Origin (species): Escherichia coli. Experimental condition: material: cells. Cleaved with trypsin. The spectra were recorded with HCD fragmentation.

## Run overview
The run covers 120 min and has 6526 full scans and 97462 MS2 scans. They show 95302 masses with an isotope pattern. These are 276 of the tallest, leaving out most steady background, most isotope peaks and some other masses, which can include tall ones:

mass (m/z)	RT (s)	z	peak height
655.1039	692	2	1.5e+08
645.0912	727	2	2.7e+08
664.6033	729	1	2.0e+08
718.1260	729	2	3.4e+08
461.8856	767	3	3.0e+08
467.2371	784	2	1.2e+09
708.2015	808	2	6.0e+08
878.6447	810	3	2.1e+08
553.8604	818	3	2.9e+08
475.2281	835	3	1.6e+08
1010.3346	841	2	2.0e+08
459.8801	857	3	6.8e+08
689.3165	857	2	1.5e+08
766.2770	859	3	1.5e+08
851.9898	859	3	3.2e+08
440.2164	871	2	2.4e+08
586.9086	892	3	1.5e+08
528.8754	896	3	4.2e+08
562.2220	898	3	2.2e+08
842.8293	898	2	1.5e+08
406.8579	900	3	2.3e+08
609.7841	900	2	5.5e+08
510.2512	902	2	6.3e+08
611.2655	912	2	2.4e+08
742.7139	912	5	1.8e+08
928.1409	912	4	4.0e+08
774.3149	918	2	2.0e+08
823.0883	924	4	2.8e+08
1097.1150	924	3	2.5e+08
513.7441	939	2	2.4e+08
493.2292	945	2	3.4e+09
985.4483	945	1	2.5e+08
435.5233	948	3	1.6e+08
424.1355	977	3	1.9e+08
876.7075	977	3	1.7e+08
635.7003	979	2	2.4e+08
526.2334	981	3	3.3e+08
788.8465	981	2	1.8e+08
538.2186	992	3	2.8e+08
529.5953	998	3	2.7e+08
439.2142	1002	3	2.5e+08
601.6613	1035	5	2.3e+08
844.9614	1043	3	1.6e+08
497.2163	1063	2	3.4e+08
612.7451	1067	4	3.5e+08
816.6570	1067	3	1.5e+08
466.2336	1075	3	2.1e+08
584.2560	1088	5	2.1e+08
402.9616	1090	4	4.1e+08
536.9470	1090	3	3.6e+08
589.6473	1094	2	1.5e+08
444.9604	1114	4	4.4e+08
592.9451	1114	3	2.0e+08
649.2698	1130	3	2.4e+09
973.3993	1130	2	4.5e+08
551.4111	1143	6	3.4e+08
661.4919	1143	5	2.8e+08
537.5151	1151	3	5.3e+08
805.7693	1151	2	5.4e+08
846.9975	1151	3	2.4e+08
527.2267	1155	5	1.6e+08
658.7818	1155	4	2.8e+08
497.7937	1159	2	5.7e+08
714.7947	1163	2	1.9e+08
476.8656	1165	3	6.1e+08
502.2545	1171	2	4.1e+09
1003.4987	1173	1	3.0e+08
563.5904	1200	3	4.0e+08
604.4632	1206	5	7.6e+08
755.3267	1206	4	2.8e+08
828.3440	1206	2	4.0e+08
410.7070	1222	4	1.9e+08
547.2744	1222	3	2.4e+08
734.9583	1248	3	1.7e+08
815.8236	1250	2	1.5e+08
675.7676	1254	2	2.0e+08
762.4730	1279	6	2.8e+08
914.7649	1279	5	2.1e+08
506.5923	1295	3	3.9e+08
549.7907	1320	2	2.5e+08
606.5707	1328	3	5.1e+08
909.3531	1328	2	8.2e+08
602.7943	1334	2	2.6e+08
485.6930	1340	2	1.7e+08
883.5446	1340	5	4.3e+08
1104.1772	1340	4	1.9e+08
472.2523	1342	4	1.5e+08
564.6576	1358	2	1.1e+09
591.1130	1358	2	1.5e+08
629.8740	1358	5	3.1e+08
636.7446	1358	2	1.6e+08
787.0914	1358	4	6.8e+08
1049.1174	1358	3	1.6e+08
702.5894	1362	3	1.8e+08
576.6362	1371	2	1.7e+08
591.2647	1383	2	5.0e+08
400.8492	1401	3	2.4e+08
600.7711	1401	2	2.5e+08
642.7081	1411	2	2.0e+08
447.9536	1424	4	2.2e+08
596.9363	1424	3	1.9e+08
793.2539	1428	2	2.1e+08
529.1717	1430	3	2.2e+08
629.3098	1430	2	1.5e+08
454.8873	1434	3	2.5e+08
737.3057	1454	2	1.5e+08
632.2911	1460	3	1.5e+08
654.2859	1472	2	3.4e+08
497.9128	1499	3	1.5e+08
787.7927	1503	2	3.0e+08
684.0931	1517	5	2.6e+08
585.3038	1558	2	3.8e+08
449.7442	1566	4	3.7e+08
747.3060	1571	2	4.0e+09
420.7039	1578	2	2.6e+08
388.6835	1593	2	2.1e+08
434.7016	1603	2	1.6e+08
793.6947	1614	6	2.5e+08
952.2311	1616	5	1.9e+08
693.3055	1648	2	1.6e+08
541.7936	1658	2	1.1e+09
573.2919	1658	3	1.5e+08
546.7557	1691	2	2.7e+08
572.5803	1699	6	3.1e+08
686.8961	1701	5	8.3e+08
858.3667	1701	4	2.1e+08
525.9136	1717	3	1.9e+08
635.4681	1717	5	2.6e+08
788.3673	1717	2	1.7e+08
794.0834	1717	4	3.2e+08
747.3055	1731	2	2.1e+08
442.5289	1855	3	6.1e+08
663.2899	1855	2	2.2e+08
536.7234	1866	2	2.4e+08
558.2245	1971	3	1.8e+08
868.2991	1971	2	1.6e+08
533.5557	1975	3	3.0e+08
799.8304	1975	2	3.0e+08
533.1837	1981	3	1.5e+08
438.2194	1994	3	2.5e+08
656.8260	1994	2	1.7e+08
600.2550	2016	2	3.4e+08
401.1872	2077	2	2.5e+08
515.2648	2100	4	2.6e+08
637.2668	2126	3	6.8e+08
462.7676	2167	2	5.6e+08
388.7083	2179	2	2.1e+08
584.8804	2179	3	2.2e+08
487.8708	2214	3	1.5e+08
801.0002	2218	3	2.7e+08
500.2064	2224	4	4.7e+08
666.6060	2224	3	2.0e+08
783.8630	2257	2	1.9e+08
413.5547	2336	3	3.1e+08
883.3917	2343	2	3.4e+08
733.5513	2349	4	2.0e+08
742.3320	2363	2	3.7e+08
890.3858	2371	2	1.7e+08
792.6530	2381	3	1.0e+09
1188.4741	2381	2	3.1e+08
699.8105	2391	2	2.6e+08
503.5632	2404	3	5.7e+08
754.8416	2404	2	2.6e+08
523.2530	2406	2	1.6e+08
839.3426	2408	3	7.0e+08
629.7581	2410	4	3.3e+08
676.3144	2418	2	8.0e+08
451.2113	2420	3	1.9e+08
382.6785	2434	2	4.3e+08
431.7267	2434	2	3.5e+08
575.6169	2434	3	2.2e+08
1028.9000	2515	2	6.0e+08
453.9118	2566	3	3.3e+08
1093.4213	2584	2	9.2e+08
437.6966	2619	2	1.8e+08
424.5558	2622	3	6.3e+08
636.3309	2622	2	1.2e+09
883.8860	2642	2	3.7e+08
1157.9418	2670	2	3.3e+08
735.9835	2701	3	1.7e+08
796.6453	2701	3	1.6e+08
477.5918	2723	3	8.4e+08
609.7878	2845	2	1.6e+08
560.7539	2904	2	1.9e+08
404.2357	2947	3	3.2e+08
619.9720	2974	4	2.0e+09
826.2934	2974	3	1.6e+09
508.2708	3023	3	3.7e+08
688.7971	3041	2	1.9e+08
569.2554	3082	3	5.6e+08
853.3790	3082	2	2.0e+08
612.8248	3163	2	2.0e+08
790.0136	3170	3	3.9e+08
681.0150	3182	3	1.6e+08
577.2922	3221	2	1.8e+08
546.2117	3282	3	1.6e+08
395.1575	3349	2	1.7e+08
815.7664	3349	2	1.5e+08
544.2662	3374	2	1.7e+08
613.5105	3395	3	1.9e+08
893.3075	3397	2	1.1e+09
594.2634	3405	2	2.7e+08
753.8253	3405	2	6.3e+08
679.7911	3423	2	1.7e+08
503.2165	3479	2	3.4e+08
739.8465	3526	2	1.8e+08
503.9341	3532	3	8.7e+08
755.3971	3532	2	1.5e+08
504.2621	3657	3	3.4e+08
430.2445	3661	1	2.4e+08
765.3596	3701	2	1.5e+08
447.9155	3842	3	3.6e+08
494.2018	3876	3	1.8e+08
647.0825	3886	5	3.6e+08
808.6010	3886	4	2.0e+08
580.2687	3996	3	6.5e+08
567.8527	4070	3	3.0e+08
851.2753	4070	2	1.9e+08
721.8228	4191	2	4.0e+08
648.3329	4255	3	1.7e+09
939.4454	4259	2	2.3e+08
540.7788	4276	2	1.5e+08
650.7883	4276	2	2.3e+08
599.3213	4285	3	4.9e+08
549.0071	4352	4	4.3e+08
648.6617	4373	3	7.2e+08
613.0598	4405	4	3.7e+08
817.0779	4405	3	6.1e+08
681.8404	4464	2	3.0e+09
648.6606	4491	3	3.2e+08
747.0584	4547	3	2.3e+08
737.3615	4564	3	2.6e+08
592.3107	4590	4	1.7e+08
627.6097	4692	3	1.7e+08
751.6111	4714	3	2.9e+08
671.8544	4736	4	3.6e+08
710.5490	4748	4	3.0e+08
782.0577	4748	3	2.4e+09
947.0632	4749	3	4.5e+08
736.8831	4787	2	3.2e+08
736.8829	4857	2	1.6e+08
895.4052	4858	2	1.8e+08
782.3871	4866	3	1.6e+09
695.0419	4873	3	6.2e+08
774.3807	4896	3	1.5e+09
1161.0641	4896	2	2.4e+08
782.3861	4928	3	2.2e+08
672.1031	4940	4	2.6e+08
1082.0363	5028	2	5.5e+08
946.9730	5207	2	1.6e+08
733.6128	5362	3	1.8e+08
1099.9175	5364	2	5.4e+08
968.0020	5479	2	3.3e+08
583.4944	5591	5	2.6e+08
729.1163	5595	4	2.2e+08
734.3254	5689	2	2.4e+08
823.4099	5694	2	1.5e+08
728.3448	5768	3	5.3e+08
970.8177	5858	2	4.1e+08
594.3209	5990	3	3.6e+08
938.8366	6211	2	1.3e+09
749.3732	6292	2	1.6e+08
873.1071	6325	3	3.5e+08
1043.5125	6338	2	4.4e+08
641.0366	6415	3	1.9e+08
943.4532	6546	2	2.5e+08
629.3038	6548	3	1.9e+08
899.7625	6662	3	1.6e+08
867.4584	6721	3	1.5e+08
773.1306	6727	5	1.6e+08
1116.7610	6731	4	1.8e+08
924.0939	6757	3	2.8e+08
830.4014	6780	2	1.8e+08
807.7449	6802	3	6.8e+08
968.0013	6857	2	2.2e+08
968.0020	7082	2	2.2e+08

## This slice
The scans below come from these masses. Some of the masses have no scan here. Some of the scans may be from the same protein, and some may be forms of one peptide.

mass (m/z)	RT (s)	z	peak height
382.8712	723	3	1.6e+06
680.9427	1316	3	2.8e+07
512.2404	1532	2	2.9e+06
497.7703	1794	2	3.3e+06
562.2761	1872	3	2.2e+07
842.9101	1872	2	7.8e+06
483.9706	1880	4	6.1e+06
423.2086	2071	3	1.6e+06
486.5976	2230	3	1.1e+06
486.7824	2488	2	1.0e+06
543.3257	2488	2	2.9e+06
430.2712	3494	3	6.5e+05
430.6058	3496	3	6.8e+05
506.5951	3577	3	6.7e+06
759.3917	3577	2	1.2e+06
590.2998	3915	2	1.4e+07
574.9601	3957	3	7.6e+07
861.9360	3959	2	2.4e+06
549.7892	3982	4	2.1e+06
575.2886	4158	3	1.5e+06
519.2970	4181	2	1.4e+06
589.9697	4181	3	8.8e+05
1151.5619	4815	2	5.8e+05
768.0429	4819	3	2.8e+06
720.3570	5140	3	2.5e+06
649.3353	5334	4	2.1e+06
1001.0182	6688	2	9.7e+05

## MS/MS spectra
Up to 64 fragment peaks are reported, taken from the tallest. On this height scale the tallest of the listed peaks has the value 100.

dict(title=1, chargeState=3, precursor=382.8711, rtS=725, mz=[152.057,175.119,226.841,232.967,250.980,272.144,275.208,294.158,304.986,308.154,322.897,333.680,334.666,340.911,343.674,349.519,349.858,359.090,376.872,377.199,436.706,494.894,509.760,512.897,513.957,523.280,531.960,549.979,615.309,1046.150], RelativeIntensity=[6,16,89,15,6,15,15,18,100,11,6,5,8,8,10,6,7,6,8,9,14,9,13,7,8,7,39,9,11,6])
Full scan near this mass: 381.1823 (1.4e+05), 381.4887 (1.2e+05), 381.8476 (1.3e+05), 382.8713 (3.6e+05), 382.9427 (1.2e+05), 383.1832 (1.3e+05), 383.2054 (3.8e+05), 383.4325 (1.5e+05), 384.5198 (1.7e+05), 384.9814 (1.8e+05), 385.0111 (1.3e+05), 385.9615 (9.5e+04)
What each peak is: 275.208 y2, 523.280 y9^2+, 615.309 b5, 308.154 b5^2+, 343.674 b6^2+, 436.706 b8^2+, 334.666 b6-H2O^2+, 376.872 precursor-H2O^3+, 377.199 precursor-NH3^3+
Top hit: TYRGHAADKK
Probability: 90%
Protein: Small ribosomal subunit protein uS19 (rpsS, P0A7U5)

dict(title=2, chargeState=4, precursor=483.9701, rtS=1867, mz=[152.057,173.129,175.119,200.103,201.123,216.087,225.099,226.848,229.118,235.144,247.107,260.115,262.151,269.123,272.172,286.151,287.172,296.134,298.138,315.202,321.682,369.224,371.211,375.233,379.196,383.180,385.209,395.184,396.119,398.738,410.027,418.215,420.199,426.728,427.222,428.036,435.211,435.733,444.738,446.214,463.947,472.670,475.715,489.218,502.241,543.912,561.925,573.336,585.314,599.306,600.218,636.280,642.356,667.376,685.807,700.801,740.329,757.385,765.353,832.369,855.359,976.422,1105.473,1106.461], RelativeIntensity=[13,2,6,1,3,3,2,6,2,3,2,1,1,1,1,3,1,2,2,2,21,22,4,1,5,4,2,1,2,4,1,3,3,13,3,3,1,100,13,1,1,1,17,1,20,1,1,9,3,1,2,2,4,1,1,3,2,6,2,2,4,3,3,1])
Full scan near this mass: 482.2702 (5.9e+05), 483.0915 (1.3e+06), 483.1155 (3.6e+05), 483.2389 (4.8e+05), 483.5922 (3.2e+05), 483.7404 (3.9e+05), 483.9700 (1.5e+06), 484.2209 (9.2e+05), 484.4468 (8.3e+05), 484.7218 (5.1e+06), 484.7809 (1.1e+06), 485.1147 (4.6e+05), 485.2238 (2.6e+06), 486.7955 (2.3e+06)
What each peak is: no assignments
Top hit: unassigned

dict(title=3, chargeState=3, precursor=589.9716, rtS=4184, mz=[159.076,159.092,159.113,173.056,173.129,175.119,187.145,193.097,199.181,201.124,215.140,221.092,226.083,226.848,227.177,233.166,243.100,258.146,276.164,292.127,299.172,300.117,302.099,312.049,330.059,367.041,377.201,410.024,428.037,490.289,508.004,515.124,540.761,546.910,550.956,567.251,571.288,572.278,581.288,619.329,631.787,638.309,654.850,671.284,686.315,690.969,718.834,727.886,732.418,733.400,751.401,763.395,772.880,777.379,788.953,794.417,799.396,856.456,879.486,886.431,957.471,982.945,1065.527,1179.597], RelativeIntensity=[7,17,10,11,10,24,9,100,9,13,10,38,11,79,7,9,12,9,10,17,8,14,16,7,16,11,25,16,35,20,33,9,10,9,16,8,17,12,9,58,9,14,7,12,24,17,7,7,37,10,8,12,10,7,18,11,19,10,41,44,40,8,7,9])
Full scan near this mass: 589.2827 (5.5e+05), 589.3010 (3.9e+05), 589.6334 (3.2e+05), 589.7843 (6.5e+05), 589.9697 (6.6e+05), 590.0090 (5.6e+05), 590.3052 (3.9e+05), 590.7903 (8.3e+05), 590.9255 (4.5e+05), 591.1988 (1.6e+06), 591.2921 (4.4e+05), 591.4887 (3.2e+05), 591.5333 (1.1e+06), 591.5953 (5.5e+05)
What each peak is: 377.201 y3, 490.289 y4, 619.329 y5, 732.418 y6, 879.486 y7, 1065.527 y9, 1179.597 y10, 727.886 y12^2+, 763.395 y13^2+, 258.146 y2-H2O, 581.288 y10-H2O^2+, 226.083 b2-NH3, 571.288 b5-H2O, 572.278 b5-NH3, 686.315 b6-NH3
Top hit: NQAFKNGEFIEITEK
Probability: 99%
Protein: Alkyl hydroperoxide reductase C (ahpC, P0AE10)

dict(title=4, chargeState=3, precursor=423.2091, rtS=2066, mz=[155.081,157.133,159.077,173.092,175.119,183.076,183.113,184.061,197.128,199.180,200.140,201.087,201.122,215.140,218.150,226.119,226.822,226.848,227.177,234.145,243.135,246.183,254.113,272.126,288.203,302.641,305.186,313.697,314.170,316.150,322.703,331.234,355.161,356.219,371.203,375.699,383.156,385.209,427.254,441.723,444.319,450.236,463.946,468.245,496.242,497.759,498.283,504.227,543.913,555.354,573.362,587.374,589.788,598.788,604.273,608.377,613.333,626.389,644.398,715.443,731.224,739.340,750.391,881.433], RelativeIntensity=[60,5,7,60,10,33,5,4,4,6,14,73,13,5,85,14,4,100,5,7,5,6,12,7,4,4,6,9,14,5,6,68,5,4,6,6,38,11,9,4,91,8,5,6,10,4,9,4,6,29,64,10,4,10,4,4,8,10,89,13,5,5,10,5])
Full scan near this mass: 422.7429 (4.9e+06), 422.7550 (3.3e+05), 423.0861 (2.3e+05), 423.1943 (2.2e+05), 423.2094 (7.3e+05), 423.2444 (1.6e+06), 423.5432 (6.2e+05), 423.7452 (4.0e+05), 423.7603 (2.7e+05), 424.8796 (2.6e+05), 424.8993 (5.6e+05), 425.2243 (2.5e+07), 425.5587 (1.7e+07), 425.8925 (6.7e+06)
What each peak is: 234.145 y2, 371.203 y3, 613.333 y5, 750.391 y6, 375.699 y6^2+, 881.433 y7, 497.759 y8^2+, 598.788 y10^2+, 159.077 b2, 589.788 y10-H2O^2+
Top hit: ASDLMHLEHSK
Probability: 90%
Protein: Uncharacterized HTH-type transcriptional regulator YciT (yciT, P76034)
Looks chimeric with: EAAEILAK [z=2] - 201.087 b2, 218.150 y2, 272.126 b3, 331.234 y3, 444.319 y4, 573.362 y5, 644.398 y6

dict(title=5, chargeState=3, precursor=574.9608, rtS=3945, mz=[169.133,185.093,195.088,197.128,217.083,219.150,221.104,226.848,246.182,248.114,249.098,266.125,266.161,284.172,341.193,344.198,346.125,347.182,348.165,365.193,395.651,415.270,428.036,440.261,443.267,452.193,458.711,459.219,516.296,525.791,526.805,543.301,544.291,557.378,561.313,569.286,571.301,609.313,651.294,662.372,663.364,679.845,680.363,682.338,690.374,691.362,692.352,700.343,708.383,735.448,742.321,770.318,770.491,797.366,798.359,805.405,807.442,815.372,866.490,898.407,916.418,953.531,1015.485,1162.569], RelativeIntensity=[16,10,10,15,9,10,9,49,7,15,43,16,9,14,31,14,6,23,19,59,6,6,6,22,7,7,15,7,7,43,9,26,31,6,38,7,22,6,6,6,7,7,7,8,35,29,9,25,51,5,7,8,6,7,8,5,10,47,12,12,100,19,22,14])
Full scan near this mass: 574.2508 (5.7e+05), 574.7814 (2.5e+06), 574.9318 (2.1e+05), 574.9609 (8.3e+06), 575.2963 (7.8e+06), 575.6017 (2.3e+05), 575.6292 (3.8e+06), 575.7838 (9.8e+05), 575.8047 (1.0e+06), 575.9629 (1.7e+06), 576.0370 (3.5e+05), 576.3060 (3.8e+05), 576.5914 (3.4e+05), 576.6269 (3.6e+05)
What each peak is: 284.172 y2, 341.193 y3, 440.261 y4, 571.301 y5, 700.343 y6, 815.372 y7, 916.418 y8, 458.711 y8^2+, 1015.485 y9, 679.845 y12^2+, 266.125 b2, 365.193 b3, 561.313 b5, 708.383 b6, 266.161 y2-H2O, 682.338 y6-H2O, 797.366 y7-H2O, 898.407 y8-H2O, 248.114 b2-H2O, 249.098 b2-NH3, 347.182 b3-H2O, 348.165 b3-NH3, 543.301 b5-H2O, 544.291 b5-NH3, 690.374 b6-H2O, 691.362 b6-NH3, 569.286 precursor-NH3^3+, 169.133 internal-VP-CO, 195.088 internal-GH, 197.128 internal-VP, 217.083 internal-TD, 344.198 internal-PVF, 346.125 internal-TDE, 443.267 internal-VPVF
Top hit: QHVPVFVTDEMVGHK
Probability: 99%
Protein: Small ribosomal subunit protein uS19 (rpsS, P0A7U5)

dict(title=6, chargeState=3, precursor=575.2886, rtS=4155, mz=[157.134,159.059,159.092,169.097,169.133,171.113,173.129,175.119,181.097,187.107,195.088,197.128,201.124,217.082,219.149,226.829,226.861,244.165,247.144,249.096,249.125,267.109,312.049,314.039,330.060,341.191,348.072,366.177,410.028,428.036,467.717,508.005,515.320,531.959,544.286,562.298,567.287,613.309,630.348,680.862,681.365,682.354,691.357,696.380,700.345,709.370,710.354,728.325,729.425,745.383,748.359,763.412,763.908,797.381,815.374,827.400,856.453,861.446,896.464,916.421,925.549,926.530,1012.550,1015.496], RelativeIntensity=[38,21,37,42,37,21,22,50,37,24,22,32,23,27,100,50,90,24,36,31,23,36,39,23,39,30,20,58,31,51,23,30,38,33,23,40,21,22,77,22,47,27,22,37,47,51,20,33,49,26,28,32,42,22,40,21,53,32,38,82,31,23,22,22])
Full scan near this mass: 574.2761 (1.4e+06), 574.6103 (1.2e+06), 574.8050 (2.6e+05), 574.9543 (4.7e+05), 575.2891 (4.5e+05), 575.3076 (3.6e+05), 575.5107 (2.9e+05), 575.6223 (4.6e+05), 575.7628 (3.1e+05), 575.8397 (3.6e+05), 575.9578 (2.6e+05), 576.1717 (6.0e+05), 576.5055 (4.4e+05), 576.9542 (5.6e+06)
Compared with scan 5, this peptide measures about 0.98 Da heavier. Recurring here: scan 5's y3, y6, y7, y8 and y9. Shifted by that mass: scan 5's b2 to 267.109, b3 to 366.177, b5 to 562.298, b6 to 709.370.
What each peak is: 341.191 y3, 700.345 y6, 815.374 y7, 916.421 y8, 1015.496 y9, 267.109 b2, 366.177 b3, 562.298 b5, 709.370 b6, 249.096 b2-H2O, 544.286 b5-H2O, 691.357 b6-H2O
Top hit: Q[Deamidated]HVPVFVTDEMVGHK
Probability: 99%
Protein: Small ribosomal subunit protein uS19 (rpsS, P0A7U5)

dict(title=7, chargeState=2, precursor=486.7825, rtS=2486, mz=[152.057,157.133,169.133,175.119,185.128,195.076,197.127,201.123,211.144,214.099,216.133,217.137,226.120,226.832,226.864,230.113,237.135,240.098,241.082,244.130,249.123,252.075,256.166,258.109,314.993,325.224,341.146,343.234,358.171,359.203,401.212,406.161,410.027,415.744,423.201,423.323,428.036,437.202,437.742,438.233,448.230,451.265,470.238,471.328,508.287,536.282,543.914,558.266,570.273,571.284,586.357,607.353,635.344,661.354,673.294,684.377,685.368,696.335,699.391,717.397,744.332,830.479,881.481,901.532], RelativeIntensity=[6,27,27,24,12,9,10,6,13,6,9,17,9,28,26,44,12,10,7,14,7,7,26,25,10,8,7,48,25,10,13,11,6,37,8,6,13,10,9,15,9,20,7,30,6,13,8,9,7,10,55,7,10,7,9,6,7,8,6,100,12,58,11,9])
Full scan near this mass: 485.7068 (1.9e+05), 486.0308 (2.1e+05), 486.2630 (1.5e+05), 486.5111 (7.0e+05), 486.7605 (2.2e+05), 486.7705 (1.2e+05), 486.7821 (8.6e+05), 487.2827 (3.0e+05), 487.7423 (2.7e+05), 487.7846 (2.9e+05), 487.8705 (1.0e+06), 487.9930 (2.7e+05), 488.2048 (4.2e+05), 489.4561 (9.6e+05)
What each peak is: 343.234 y3, 471.328 y4, 586.357 y5, 717.397 y6, 359.203 y6^2+, 830.479 y7, 415.744 y7^2+, 451.265 y8^2+, 256.166 b3, 325.224 y3-H2O, 699.391 y6-H2O
Top hit: AALMDKPVK
Probability: 99%
Protein: Uridine phosphorylase (udp, P12758)

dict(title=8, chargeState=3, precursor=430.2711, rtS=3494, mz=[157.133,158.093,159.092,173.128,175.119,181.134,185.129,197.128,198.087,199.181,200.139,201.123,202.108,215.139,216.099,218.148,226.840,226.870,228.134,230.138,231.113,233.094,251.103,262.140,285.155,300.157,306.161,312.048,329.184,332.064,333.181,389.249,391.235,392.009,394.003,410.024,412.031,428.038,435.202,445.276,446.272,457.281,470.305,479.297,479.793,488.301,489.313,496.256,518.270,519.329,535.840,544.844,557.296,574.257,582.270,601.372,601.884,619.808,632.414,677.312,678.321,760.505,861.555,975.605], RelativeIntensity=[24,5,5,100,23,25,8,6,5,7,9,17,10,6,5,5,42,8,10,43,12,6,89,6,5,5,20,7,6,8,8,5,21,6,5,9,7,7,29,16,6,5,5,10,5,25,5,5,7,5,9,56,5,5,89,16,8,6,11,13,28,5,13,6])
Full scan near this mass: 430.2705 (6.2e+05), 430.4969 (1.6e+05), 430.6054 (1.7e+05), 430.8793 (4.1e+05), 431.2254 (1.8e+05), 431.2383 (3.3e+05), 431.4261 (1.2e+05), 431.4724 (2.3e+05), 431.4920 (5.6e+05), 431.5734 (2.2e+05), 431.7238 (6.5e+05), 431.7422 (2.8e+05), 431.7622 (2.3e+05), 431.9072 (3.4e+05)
What each peak is: 391.235 y3, 519.329 y4, 632.414 y5, 760.505 y6, 861.555 y7, 975.605 y8, 488.301 y8^2+, 544.844 y9^2+, 201.123 b2, 479.297 y8-H2O^2+, 479.793 y8-NH3^2+, 535.840 y9-H2O^2+, 489.313 b9-H2O^2+, 173.128 a2, 329.184 internal-INT
Top hit: SLINTKIKPFK
Probability: 99%
Protein: Alkyl hydroperoxide reductase C (ahpC, P0AE10)

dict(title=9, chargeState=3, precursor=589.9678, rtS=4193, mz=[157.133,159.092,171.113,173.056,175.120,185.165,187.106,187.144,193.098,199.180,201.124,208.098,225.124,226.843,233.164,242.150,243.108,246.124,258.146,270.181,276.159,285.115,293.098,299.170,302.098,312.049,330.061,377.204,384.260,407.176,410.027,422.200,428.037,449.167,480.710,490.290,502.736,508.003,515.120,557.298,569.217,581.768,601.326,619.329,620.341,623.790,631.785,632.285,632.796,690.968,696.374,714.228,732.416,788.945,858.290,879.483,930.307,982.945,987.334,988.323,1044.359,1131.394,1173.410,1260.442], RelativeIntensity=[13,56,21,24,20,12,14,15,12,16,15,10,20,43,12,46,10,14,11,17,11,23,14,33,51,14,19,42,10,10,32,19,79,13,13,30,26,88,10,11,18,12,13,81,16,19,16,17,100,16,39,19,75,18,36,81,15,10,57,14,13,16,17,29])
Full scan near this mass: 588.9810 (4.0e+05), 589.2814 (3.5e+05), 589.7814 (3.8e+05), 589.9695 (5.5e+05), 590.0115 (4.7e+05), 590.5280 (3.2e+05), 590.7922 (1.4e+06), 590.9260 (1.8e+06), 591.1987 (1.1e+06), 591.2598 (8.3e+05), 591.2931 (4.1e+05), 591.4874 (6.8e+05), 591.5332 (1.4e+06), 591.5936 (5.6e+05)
Same precursor as scan 3 and at about the same time. The peaks in common include scan 3's y3, y4, y5, y6 and y7.
What each peak is: 276.159 y2, 377.204 y3, 490.290 y4, 619.329 y5, 732.416 y6, 879.483 y7, 243.108 b2, 258.146 y2-H2O, 601.326 y5-H2O
Top hit: NQAFKNGEFIEITEK
Probability: 99%
Protein: Alkyl hydroperoxide reductase C (ahpC, P0AE10)

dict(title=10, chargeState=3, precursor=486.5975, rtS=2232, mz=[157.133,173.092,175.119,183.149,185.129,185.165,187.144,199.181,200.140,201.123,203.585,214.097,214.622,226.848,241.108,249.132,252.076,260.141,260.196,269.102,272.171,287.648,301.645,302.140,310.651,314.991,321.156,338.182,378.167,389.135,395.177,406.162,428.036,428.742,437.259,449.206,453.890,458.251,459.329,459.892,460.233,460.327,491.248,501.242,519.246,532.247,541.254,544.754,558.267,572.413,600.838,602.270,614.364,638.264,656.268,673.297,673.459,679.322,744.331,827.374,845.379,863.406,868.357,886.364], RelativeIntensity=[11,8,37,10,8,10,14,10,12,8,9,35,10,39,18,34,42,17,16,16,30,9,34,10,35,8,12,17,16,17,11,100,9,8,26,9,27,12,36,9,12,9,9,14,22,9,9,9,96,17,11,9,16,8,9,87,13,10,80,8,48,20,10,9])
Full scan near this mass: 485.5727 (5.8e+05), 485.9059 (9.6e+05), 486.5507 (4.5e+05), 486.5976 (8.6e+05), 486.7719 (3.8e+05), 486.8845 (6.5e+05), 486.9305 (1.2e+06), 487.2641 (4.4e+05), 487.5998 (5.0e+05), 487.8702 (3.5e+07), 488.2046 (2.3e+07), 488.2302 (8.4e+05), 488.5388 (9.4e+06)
What each peak is: 260.196 y2, 459.329 y4, 572.413 y5, 673.459 y6, 600.838 y11^2+, 395.177 b3, 656.268 b6, 886.364 b8, 638.264 b6-H2O, 868.357 b8-H2O
Top hit: AWHSSSETIAKIK
Probability: 90%
Protein: Alkyl hydroperoxide reductase C (ahpC, P0AE10)

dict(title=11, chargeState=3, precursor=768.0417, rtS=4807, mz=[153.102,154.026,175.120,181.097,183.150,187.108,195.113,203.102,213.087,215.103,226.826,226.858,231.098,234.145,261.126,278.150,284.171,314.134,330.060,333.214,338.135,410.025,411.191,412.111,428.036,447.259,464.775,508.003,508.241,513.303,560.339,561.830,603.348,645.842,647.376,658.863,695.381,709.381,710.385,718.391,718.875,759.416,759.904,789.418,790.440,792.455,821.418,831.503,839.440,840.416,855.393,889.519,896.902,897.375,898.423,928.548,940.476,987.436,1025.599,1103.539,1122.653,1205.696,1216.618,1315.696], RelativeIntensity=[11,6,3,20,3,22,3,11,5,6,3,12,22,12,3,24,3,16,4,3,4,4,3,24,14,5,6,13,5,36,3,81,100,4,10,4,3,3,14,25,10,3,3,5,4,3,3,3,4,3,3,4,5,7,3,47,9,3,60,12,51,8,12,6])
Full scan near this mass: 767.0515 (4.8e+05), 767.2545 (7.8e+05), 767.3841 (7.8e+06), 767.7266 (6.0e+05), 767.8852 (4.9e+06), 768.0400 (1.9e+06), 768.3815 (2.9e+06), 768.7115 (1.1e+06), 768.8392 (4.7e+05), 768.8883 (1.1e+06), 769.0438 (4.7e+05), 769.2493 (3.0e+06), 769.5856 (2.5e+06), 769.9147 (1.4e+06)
What each peak is: 284.171 y2, 710.385 y6, 839.440 y7, 940.476 y8, 1103.539 y9, 1216.618 y10, 1315.696 y11, 215.103 b2, 987.436 b9, 821.418 y7-H2O, 187.108 a2
Top hit: DVTEEEGNIVIYTEPTDLHK
Probability: 90%
Protein: Probable transcriptional regulatory protein YeeN (yeeN, Q8X8V5)

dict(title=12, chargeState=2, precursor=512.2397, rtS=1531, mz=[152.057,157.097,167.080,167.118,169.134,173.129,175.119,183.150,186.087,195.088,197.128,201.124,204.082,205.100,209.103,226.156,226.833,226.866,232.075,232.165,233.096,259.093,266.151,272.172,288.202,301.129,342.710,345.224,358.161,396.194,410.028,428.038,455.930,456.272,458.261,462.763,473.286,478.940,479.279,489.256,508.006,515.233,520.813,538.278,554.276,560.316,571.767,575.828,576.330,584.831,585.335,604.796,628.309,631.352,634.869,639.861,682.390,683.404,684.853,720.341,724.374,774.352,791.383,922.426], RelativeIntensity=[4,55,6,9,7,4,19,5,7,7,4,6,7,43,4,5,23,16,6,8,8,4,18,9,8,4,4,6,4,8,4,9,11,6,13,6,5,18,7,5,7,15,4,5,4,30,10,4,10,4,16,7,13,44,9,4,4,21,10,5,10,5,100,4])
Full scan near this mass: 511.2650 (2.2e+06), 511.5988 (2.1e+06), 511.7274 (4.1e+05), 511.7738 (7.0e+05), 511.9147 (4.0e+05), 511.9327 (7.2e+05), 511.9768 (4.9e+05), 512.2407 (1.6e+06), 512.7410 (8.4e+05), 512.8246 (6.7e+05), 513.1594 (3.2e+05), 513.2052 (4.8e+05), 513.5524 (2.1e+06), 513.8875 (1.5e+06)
What each peak is: 175.119 y1, 288.202 y2, 345.224 y3, 473.286 y4, 560.316 y5, 631.352 y6, 791.383 y7, 396.194 y7^2+, 922.426 y8, 233.096 b2, 774.352 y7-NH3, 205.100 a2
Top hit: TMC[Carbamidomethyl]ASQGLR
Probability: 99%
Protein: Uridine phosphorylase (udp, P12758)

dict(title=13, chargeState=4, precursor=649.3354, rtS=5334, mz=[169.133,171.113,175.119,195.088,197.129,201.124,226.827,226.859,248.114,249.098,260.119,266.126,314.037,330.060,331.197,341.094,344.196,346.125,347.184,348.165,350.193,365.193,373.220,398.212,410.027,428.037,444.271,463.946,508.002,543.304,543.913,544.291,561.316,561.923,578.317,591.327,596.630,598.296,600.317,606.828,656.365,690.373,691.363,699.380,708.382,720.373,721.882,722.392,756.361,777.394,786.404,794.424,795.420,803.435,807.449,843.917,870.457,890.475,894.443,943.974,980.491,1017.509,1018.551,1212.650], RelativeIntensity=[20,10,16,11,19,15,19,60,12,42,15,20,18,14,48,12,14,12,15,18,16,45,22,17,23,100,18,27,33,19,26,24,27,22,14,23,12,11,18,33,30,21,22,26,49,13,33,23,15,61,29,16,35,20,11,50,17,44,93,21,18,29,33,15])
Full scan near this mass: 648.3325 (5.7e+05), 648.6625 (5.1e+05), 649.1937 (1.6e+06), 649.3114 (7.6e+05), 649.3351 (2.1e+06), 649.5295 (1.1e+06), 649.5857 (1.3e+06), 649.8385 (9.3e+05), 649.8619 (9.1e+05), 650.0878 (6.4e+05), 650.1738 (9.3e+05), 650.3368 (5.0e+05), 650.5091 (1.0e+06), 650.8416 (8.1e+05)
Against scan 5, this peptide measures about 871.45 Da heavier. Shared peaks include that scan's b2, b3, b5 and b6. Shifted by that mass, divided by the ion's charge: that scan's y3 to 1212.650 (y11 here), y8^2+ to 894.443 (y16^2+ here).
What each peak is: 175.119 y1, 373.220 y3, 591.327 y5, 720.373 y6, 777.394 y7, 890.475 y8, 578.317 y10^2+, 1212.650 y11, 606.828 y11^2+, 656.365 y12^2+, 721.882 y13^2+, 786.404 y14^2+, 843.917 y15^2+, 894.443 y16^2+, 596.630 y16^3+, 943.974 y17^2+, 1017.509 y18^2+, 266.126 b2, 365.193 b3, 561.316 b5, 708.382 b6, 807.449 b7, 248.114 b2-H2O, 249.098 b2-NH3, 347.184 b3-H2O, 348.165 b3-NH3, 543.304 b5-H2O, 544.291 b5-NH3, 690.373 b6-H2O, 691.363 b6-NH3, 169.133 internal-VP-CO, 171.113 internal-LG, 195.088 internal-GH, 197.129 internal-VP, 201.124 internal-VT, 344.196 internal-PVF, 346.125 internal-TDE
Top hit: QHVPVFVTDEMVGHKLGEFAPTR
Probability: 99%
Protein: Small ribosomal subunit protein uS19 (rpsS, P0A7U5)

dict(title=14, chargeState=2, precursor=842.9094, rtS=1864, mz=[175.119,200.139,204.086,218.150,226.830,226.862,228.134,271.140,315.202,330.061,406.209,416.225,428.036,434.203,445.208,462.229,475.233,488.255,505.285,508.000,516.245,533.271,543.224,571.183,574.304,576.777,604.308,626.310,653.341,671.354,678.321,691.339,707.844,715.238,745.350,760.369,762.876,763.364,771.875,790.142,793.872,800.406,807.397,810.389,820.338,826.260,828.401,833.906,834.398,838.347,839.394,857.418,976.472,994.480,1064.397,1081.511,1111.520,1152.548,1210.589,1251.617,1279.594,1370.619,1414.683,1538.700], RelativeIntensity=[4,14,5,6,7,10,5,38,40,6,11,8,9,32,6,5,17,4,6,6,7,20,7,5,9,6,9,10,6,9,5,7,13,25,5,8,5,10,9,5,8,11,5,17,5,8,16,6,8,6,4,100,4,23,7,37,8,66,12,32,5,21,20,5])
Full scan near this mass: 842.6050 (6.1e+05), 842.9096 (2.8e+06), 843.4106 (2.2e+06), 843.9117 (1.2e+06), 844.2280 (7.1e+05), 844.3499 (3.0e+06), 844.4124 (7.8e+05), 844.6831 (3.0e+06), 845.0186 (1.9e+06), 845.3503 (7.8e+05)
What each peak is: 218.150 y2, 315.202 y3, 475.233 y4, 574.304 y5, 760.369 y7, 857.418 y8, 994.480 y9, 1081.511 y10, 1152.548 y11, 576.777 y11^2+, 1251.617 y12, 626.310 y12^2+, 1414.683 y13, 707.844 y13^2+, 771.875 y14^2+, 807.397 y15^2+, 271.140 b3, 434.203 b4, 533.271 b5, 604.308 b6, 691.339 b7, 828.401 b8, 1111.520 b11, 1210.589 b12, 1370.619 b13, 1538.700 b15, 200.139 y2-H2O, 976.472 y9-H2O, 762.876 y14-H2O^2+, 763.364 y14-NH3^2+, 516.245 b5-NH3, 810.389 b8-H2O, 406.209 a4, 800.406 a8, 833.906 precursor-H2O^2+, 834.398 precursor-NH3^2+, 543.224 internal-PGEVC[Carbamidomethyl]
Top hit: AAQYVASHPGEVC[Carbamidomethyl]PAK
Probability: 99%
Protein: Alkyl hydroperoxide reductase C (ahpC, P0AE10)

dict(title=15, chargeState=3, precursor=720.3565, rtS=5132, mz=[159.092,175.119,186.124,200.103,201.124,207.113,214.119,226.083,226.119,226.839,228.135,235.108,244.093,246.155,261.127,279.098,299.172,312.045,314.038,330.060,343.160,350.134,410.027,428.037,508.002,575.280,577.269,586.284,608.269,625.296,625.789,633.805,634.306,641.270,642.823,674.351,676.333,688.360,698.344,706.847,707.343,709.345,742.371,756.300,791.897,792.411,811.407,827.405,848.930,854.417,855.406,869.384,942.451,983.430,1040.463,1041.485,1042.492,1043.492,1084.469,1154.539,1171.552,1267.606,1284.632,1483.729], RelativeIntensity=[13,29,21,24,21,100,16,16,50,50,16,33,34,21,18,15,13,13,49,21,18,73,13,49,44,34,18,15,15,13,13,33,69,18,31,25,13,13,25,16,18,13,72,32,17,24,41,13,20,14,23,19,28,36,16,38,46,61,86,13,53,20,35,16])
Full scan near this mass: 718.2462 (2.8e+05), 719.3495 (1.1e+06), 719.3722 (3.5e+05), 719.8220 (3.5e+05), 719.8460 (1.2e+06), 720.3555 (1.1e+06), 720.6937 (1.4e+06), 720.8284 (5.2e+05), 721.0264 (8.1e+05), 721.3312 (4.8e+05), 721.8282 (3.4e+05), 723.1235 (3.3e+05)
What each peak is: 175.119 y1, 246.155 y2, 575.280 y5, 674.351 y6, 811.407 y7, 942.451 y8, 1043.492 y9, 1171.552 y10, 586.284 y10^2+, 1284.632 y11, 642.823 y11^2+, 706.847 y12^2+, 1483.729 y13, 742.371 y13^2+, 791.897 y14^2+, 848.930 y15^2+, 235.108 b2, 350.134 b3, 577.269 b5, 676.333 b6, 1154.539 y10-NH3, 1267.606 y11-NH3, 633.805 y11-H2O^2+, 634.306 y11-NH3^2+, 698.344 y12-NH3^2+, 207.113 a2, 186.124 internal-NV-CO, 200.103 internal-AQ, 214.119 internal-NV, 228.135 internal-LN, 279.098 internal-YD, 299.172 internal-VAQ, 343.160 internal-DLN, 707.343 y12^2+ isotope
Top hit: AYDLNVAQIQTMHVAEEAR
Probability: 99%

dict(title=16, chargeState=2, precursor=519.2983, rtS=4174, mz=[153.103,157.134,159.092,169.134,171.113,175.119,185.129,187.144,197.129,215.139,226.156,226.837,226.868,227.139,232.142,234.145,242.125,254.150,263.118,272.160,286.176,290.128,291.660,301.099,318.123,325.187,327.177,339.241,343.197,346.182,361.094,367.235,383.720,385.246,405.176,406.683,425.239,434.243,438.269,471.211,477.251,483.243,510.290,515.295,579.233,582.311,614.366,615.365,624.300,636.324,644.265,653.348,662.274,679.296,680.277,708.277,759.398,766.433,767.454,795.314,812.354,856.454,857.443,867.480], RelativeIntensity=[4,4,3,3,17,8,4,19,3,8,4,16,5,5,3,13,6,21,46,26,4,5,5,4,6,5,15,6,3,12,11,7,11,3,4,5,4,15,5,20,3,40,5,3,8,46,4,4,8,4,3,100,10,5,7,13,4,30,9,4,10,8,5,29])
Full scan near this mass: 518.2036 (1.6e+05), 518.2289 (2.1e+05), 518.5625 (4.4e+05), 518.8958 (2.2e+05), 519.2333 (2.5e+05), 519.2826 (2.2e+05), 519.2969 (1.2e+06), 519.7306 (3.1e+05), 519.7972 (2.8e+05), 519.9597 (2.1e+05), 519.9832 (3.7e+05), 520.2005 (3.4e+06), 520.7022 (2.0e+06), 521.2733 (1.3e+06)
What each peak is: 175.119 y1, 232.142 y2, 346.182 y3, 483.243 y4, 582.311 y5, 291.660 y5^2+, 653.348 y6, 327.177 y6^2+, 766.433 y7, 383.720 y7^2+, 867.480 y8, 434.243 y8^2+, 171.113 b2, 272.160 b3, 385.246 b4, 636.324 y6-NH3, 425.239 y8-H2O^2+, 153.103 b2-H2O, 254.150 b3-H2O, 367.235 b4-H2O, 438.269 b5-H2O, 510.290 precursor-H2O^2+, 157.134 internal-IA-CO, 185.129 internal-IA, 187.144 internal-LT-CO, 197.129 internal-LT-H2O, 215.139 internal-LT, 286.176 internal-TIA
Top hit: GLTIAVHNGR
Probability: 99%
Protein: Small ribosomal subunit protein uS19 (rpsS, P0A7U5)

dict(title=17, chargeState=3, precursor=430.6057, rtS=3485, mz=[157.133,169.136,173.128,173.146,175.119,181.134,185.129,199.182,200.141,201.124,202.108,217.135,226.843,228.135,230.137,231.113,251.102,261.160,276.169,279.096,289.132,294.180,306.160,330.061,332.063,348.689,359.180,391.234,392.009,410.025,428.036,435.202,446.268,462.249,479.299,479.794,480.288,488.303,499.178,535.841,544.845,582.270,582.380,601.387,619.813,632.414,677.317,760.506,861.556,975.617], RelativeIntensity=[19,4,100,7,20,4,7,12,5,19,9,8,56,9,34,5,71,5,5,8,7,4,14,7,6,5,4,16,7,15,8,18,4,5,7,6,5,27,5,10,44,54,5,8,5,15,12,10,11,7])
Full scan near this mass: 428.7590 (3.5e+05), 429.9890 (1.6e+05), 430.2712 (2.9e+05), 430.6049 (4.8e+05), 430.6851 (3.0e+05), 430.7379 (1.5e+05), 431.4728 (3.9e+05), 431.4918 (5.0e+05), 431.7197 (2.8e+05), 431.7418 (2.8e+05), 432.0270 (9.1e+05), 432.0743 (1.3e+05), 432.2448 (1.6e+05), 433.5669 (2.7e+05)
What each peak is: 294.180 y2, 391.234 y3, 632.414 y5, 760.506 y6, 861.556 y7, 488.303 y8^2+, 544.845 y9^2+, 601.387 y10^2+, 201.124 b2, 276.169 y2-H2O, 479.299 y8-H2O^2+, 479.794 y8-NH3^2+, 535.841 y9-H2O^2+, 173.128 a2
Top hit: SLINTKIKPFK via the M+1 peak
Probability: 99%
Protein: Alkyl hydroperoxide reductase C (ahpC, P0AE10)

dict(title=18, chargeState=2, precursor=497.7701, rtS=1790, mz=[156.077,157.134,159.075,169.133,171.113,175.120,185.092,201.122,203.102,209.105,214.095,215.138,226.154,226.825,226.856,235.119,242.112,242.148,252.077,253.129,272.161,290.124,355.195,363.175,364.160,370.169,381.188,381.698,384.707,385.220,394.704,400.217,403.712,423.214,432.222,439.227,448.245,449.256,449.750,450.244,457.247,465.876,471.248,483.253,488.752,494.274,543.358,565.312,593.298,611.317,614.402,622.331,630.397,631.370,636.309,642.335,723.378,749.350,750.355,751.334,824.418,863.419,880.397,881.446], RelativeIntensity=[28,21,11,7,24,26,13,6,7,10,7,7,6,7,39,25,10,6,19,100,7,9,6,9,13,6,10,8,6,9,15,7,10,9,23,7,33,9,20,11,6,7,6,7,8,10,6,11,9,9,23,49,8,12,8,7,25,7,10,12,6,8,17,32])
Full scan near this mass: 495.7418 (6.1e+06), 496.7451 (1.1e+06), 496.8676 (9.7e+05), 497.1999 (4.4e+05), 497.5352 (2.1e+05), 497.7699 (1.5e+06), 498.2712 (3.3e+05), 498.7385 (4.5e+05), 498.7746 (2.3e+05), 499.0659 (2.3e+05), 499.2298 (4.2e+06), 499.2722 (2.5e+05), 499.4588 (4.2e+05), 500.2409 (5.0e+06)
What each peak is: 156.077 y1, 253.129 y2, 381.188 y3, 494.274 y4, 565.312 y5, 622.331 y6, 723.378 y7, 824.418 y8, 881.446 y9, 171.113 b2, 272.161 b3, 235.119 y2-H2O, 363.175 y3-H2O, 364.160 y3-NH3, 403.712 y8-H2O^2+, 432.222 y9-H2O^2+, 355.195 b4-H2O, 483.253 b6-H2O, 242.148 internal-GAI
Top hit: IGTTGAIQPH
Probability: 99%
Protein: Uridine phosphorylase (udp, P12758)

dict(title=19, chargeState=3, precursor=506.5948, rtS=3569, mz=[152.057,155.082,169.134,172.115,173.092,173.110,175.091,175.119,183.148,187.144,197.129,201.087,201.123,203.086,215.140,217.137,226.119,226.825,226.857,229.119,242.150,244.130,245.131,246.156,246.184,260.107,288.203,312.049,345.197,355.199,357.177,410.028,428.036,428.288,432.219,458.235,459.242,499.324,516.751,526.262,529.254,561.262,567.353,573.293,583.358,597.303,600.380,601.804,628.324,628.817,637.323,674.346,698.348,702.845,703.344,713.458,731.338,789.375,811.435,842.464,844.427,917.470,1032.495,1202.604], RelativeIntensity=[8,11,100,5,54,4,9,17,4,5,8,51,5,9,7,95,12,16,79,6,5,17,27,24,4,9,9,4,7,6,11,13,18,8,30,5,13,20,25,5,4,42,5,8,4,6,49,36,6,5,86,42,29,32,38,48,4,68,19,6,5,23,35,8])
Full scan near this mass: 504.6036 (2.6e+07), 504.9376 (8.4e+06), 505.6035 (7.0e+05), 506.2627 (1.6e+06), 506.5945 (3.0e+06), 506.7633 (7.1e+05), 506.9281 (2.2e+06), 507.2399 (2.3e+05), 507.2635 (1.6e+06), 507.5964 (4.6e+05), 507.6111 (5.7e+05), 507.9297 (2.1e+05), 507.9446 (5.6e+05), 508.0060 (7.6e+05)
What each peak is: 175.119 y1, 246.156 y2, 432.219 y4, 561.262 y5, 674.346 y6, 789.375 y7, 917.470 y8, 459.242 y8^2+, 1032.495 y9, 516.751 y9^2+, 573.293 y10^2+, 1202.604 y11, 601.804 y11^2+, 637.323 y12^2+, 702.845 y13^2+, 245.131 b2, 844.427 b8, 217.137 a2, 173.092 internal-EA-CO, 175.091 internal-MA-CO, 201.087 internal-EA, 201.123 internal-ID-CO, 203.086 internal-MA, 229.119 internal-ID, 242.150 internal-AGI, 244.130 internal-DK, 260.107 internal-MAG, 357.177 internal-AGID, 703.344 y13^2+ isotope
Top hit: IMAGIDKDIEGEAR
Probability: 99%
Protein: Energy-dependent translational throttle protein EttA (ettA, P0A9W4)

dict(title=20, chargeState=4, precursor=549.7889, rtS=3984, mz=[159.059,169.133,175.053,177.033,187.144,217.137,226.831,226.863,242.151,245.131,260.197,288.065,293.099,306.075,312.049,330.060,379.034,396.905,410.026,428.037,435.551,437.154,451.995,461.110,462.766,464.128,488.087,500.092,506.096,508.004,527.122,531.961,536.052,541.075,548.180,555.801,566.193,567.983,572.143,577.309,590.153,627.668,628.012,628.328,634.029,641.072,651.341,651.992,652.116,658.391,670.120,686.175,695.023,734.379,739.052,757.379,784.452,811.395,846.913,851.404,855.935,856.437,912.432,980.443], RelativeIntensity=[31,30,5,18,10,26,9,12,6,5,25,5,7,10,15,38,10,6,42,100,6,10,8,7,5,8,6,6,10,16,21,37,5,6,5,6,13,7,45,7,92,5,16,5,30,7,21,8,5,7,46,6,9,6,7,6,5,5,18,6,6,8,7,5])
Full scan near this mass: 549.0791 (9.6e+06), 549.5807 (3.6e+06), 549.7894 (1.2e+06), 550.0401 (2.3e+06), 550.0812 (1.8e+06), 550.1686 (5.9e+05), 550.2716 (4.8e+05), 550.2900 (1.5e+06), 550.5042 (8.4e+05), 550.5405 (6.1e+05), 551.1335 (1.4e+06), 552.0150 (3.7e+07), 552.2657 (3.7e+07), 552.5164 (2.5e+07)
What each peak is: 260.197 y2, 462.766 y8^2+, 555.801 y10^2+, 734.379 y13^2+, 855.935 y15^2+, 627.668 y17^3+, 651.341 y18^3+, 695.023 y19^3+, 245.131 b2, 217.137 a2, 856.437 y15^2+ isotope
Top hit: IMAGIDKDIEGEARPQPDIK
Probability: 90%
Protein: Energy-dependent translational throttle protein EttA (ettA, P0A9W4)

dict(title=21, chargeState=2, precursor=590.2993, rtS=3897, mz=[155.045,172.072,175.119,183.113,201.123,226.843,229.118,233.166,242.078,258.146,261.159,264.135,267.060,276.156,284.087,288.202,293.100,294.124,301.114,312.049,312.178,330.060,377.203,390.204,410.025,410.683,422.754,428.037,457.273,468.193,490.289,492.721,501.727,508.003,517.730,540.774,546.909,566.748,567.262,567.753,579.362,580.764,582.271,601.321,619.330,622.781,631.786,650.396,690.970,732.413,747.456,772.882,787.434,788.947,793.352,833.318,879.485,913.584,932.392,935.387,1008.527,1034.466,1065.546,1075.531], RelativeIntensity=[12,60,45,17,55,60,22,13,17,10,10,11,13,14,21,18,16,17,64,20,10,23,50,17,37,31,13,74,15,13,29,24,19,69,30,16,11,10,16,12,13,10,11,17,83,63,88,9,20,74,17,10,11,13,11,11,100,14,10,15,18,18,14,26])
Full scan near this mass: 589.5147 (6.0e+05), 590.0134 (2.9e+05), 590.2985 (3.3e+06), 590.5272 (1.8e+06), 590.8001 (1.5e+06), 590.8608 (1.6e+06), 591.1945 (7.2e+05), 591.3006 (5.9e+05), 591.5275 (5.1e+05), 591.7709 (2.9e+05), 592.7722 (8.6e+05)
Compared with scan 9, this peptide measures about 588.30 Da lighter. Recurring here: that scan's y2, y3, y4, y5, y6 and y7.
What each peak is: 276.156 y2, 377.203 y3, 490.289 y4, 619.330 y5, 732.413 y6, 879.485 y7, 1008.527 y8, 1065.546 y9, 172.072 b2, 301.114 b3, 258.146 y2-H2O, 601.321 y5-H2O, 155.045 b2-NH3, 284.087 b3-NH3, 390.204 internal-EFI
Top hit: NGEFIEITEK
Probability: 99%
Protein: Alkyl hydroperoxide reductase C (ahpC, P0AE10)

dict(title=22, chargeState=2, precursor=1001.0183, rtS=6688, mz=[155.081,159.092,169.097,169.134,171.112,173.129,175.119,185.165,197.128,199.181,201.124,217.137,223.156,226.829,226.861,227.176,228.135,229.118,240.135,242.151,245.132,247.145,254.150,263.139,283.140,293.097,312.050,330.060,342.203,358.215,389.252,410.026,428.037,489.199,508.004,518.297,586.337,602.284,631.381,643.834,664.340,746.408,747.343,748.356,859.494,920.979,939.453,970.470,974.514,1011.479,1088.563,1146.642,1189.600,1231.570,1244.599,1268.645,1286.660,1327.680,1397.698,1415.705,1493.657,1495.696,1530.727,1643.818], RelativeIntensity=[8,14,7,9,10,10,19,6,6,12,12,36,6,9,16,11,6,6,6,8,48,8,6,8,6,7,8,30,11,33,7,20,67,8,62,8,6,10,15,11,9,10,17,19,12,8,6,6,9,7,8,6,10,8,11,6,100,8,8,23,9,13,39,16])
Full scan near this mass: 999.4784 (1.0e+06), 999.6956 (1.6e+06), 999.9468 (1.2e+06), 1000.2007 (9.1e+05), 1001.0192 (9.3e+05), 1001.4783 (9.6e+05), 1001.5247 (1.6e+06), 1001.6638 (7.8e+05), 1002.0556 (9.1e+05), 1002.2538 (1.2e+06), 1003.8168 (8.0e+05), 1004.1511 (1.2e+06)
What each peak is: 175.119 y1, 389.252 y3, 518.297 y4, 631.381 y5, 746.408 y6, 859.494 y7, 974.514 y8, 1088.563 y9, 1189.600 y10, 1286.660 y11, 643.834 y11^2+, 1415.705 y12, 1530.727 y13, 1643.818 y14, 245.132 b2, 358.215 b3, 586.337 b5, 1268.645 y11-H2O, 1397.698 y12-H2O, 217.137 a2, 199.181 internal-LL-CO, 201.124 internal-LD-CO, 227.176 internal-LL, 229.118 internal-LD, 342.203 internal-LLD
Top hit: MLLLDEPTNDLDIETLR
Probability: 99%
Protein: Energy-dependent translational throttle protein EttA (ettA, P0A9W4)

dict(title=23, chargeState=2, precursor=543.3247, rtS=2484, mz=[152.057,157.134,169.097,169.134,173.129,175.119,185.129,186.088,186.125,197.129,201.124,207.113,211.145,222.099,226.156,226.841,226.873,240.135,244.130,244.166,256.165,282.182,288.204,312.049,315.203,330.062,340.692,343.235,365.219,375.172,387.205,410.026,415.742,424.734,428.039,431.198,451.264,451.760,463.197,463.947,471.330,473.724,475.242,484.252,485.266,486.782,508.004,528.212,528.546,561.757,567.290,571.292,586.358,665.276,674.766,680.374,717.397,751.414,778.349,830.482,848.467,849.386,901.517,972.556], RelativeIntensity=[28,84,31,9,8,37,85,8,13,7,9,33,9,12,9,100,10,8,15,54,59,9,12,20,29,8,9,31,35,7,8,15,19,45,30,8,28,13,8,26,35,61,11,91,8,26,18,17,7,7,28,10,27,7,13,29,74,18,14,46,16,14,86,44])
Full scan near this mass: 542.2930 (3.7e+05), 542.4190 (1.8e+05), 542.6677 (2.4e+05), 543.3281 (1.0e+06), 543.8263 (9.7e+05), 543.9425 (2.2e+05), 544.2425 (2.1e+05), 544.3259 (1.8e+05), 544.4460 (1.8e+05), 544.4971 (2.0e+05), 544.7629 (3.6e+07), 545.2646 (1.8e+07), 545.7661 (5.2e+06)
Relative to scan 7, this peptide measures about 113.08 Da heavier. The two peak together, so the shorter may have broken off the longer in the ion source. Recurring here: that scan's y3, y4, y5, y6, y7, y7^2+ and y8^2+.
What each peak is: 343.235 y3, 471.330 y4, 586.358 y5, 717.397 y6, 830.482 y7, 415.742 y7^2+, 901.517 y8, 451.264 y8^2+, 972.556 y9, 486.782 y9^2+, 185.129 b2, 256.165 b3, 157.134 a2, 375.172 internal-MDK, 387.205 internal-AALM, 431.198 internal-ALMD
Top hit: IAALMDKPVK
Probability: 99%
Protein: Uridine phosphorylase (udp, P12758)

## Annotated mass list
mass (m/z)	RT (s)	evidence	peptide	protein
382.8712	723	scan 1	TYRGHAADKK	rpsS
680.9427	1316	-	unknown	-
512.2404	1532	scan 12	TMC[Carbamidomethyl]ASQGLR	udp
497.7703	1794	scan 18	IGTTGAIQPH	udp
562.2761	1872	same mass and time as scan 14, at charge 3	AAQYVASHPGEVC[Carbamidomethyl]PAK	ahpC
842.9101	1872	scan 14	AAQYVASHPGEVC[Carbamidomethyl]PAK	ahpC
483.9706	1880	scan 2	unknown	-
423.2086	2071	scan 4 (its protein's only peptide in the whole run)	ASDLMHLEHSK	yciT (rests on one peptide)
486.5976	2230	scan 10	AWHSSSETIAKIK	ahpC
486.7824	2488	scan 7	AALMDKPVK	udp
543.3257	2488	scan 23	IAALMDKPVK	udp
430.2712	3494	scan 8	SLINTKIKPFK	ahpC
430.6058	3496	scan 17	SLINTKIKPFK via the M+1 peak	ahpC
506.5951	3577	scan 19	IMAGIDKDIEGEAR	ettA
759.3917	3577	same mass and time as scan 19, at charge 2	IMAGIDKDIEGEAR	ettA
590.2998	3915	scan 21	NGEFIEITEK	ahpC
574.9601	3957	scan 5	QHVPVFVTDEMVGHK	rpsS
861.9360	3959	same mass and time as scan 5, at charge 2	QHVPVFVTDEMVGHK	rpsS
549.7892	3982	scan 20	IMAGIDKDIEGEARPQPDIK	ettA
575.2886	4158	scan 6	Q[Deamidated]HVPVFVTDEMVGHK	rpsS
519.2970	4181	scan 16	GLTIAVHNGR	rpsS
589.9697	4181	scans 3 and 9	NQAFKNGEFIEITEK	ahpC
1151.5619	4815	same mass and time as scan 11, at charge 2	DVTEEEGNIVIYTEPTDLHK	yeeN
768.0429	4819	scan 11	DVTEEEGNIVIYTEPTDLHK	yeeN
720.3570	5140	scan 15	AYDLNVAQIQTMHVAEEAR	-
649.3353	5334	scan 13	QHVPVFVTDEMVGHKLGEFAPTR	rpsS
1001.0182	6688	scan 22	MLLLDEPTNDLDIETLR	ettA

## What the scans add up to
- Scans 1, 5, 6, 13 and 16: 4 peptides of Small ribosomal subunit protein uS19 (rpsS, P0A7U5). These scans cover residues 46-88 of its 92 residues.
- Scans 3, 8, 9, 10, 14, 17 and 21: 5 peptides of Alkyl hydroperoxide reductase C (ahpC, P0AE10). These scans cover residues 2-27, 81-93 and 154-169 of its 187 residues.
- Scans 7, 12, 18 and 23: 4 peptides of Uridine phosphorylase (udp, P12758). These scans cover residues 34-43, 92-101 and 204-212 of its 253 residues.
- Scans 19, 20 and 22: 3 peptides of Energy-dependent translational throttle protein EttA (ettA, P0A9W4). These scans cover residues 51-70 and 465-481 of its 555 residues.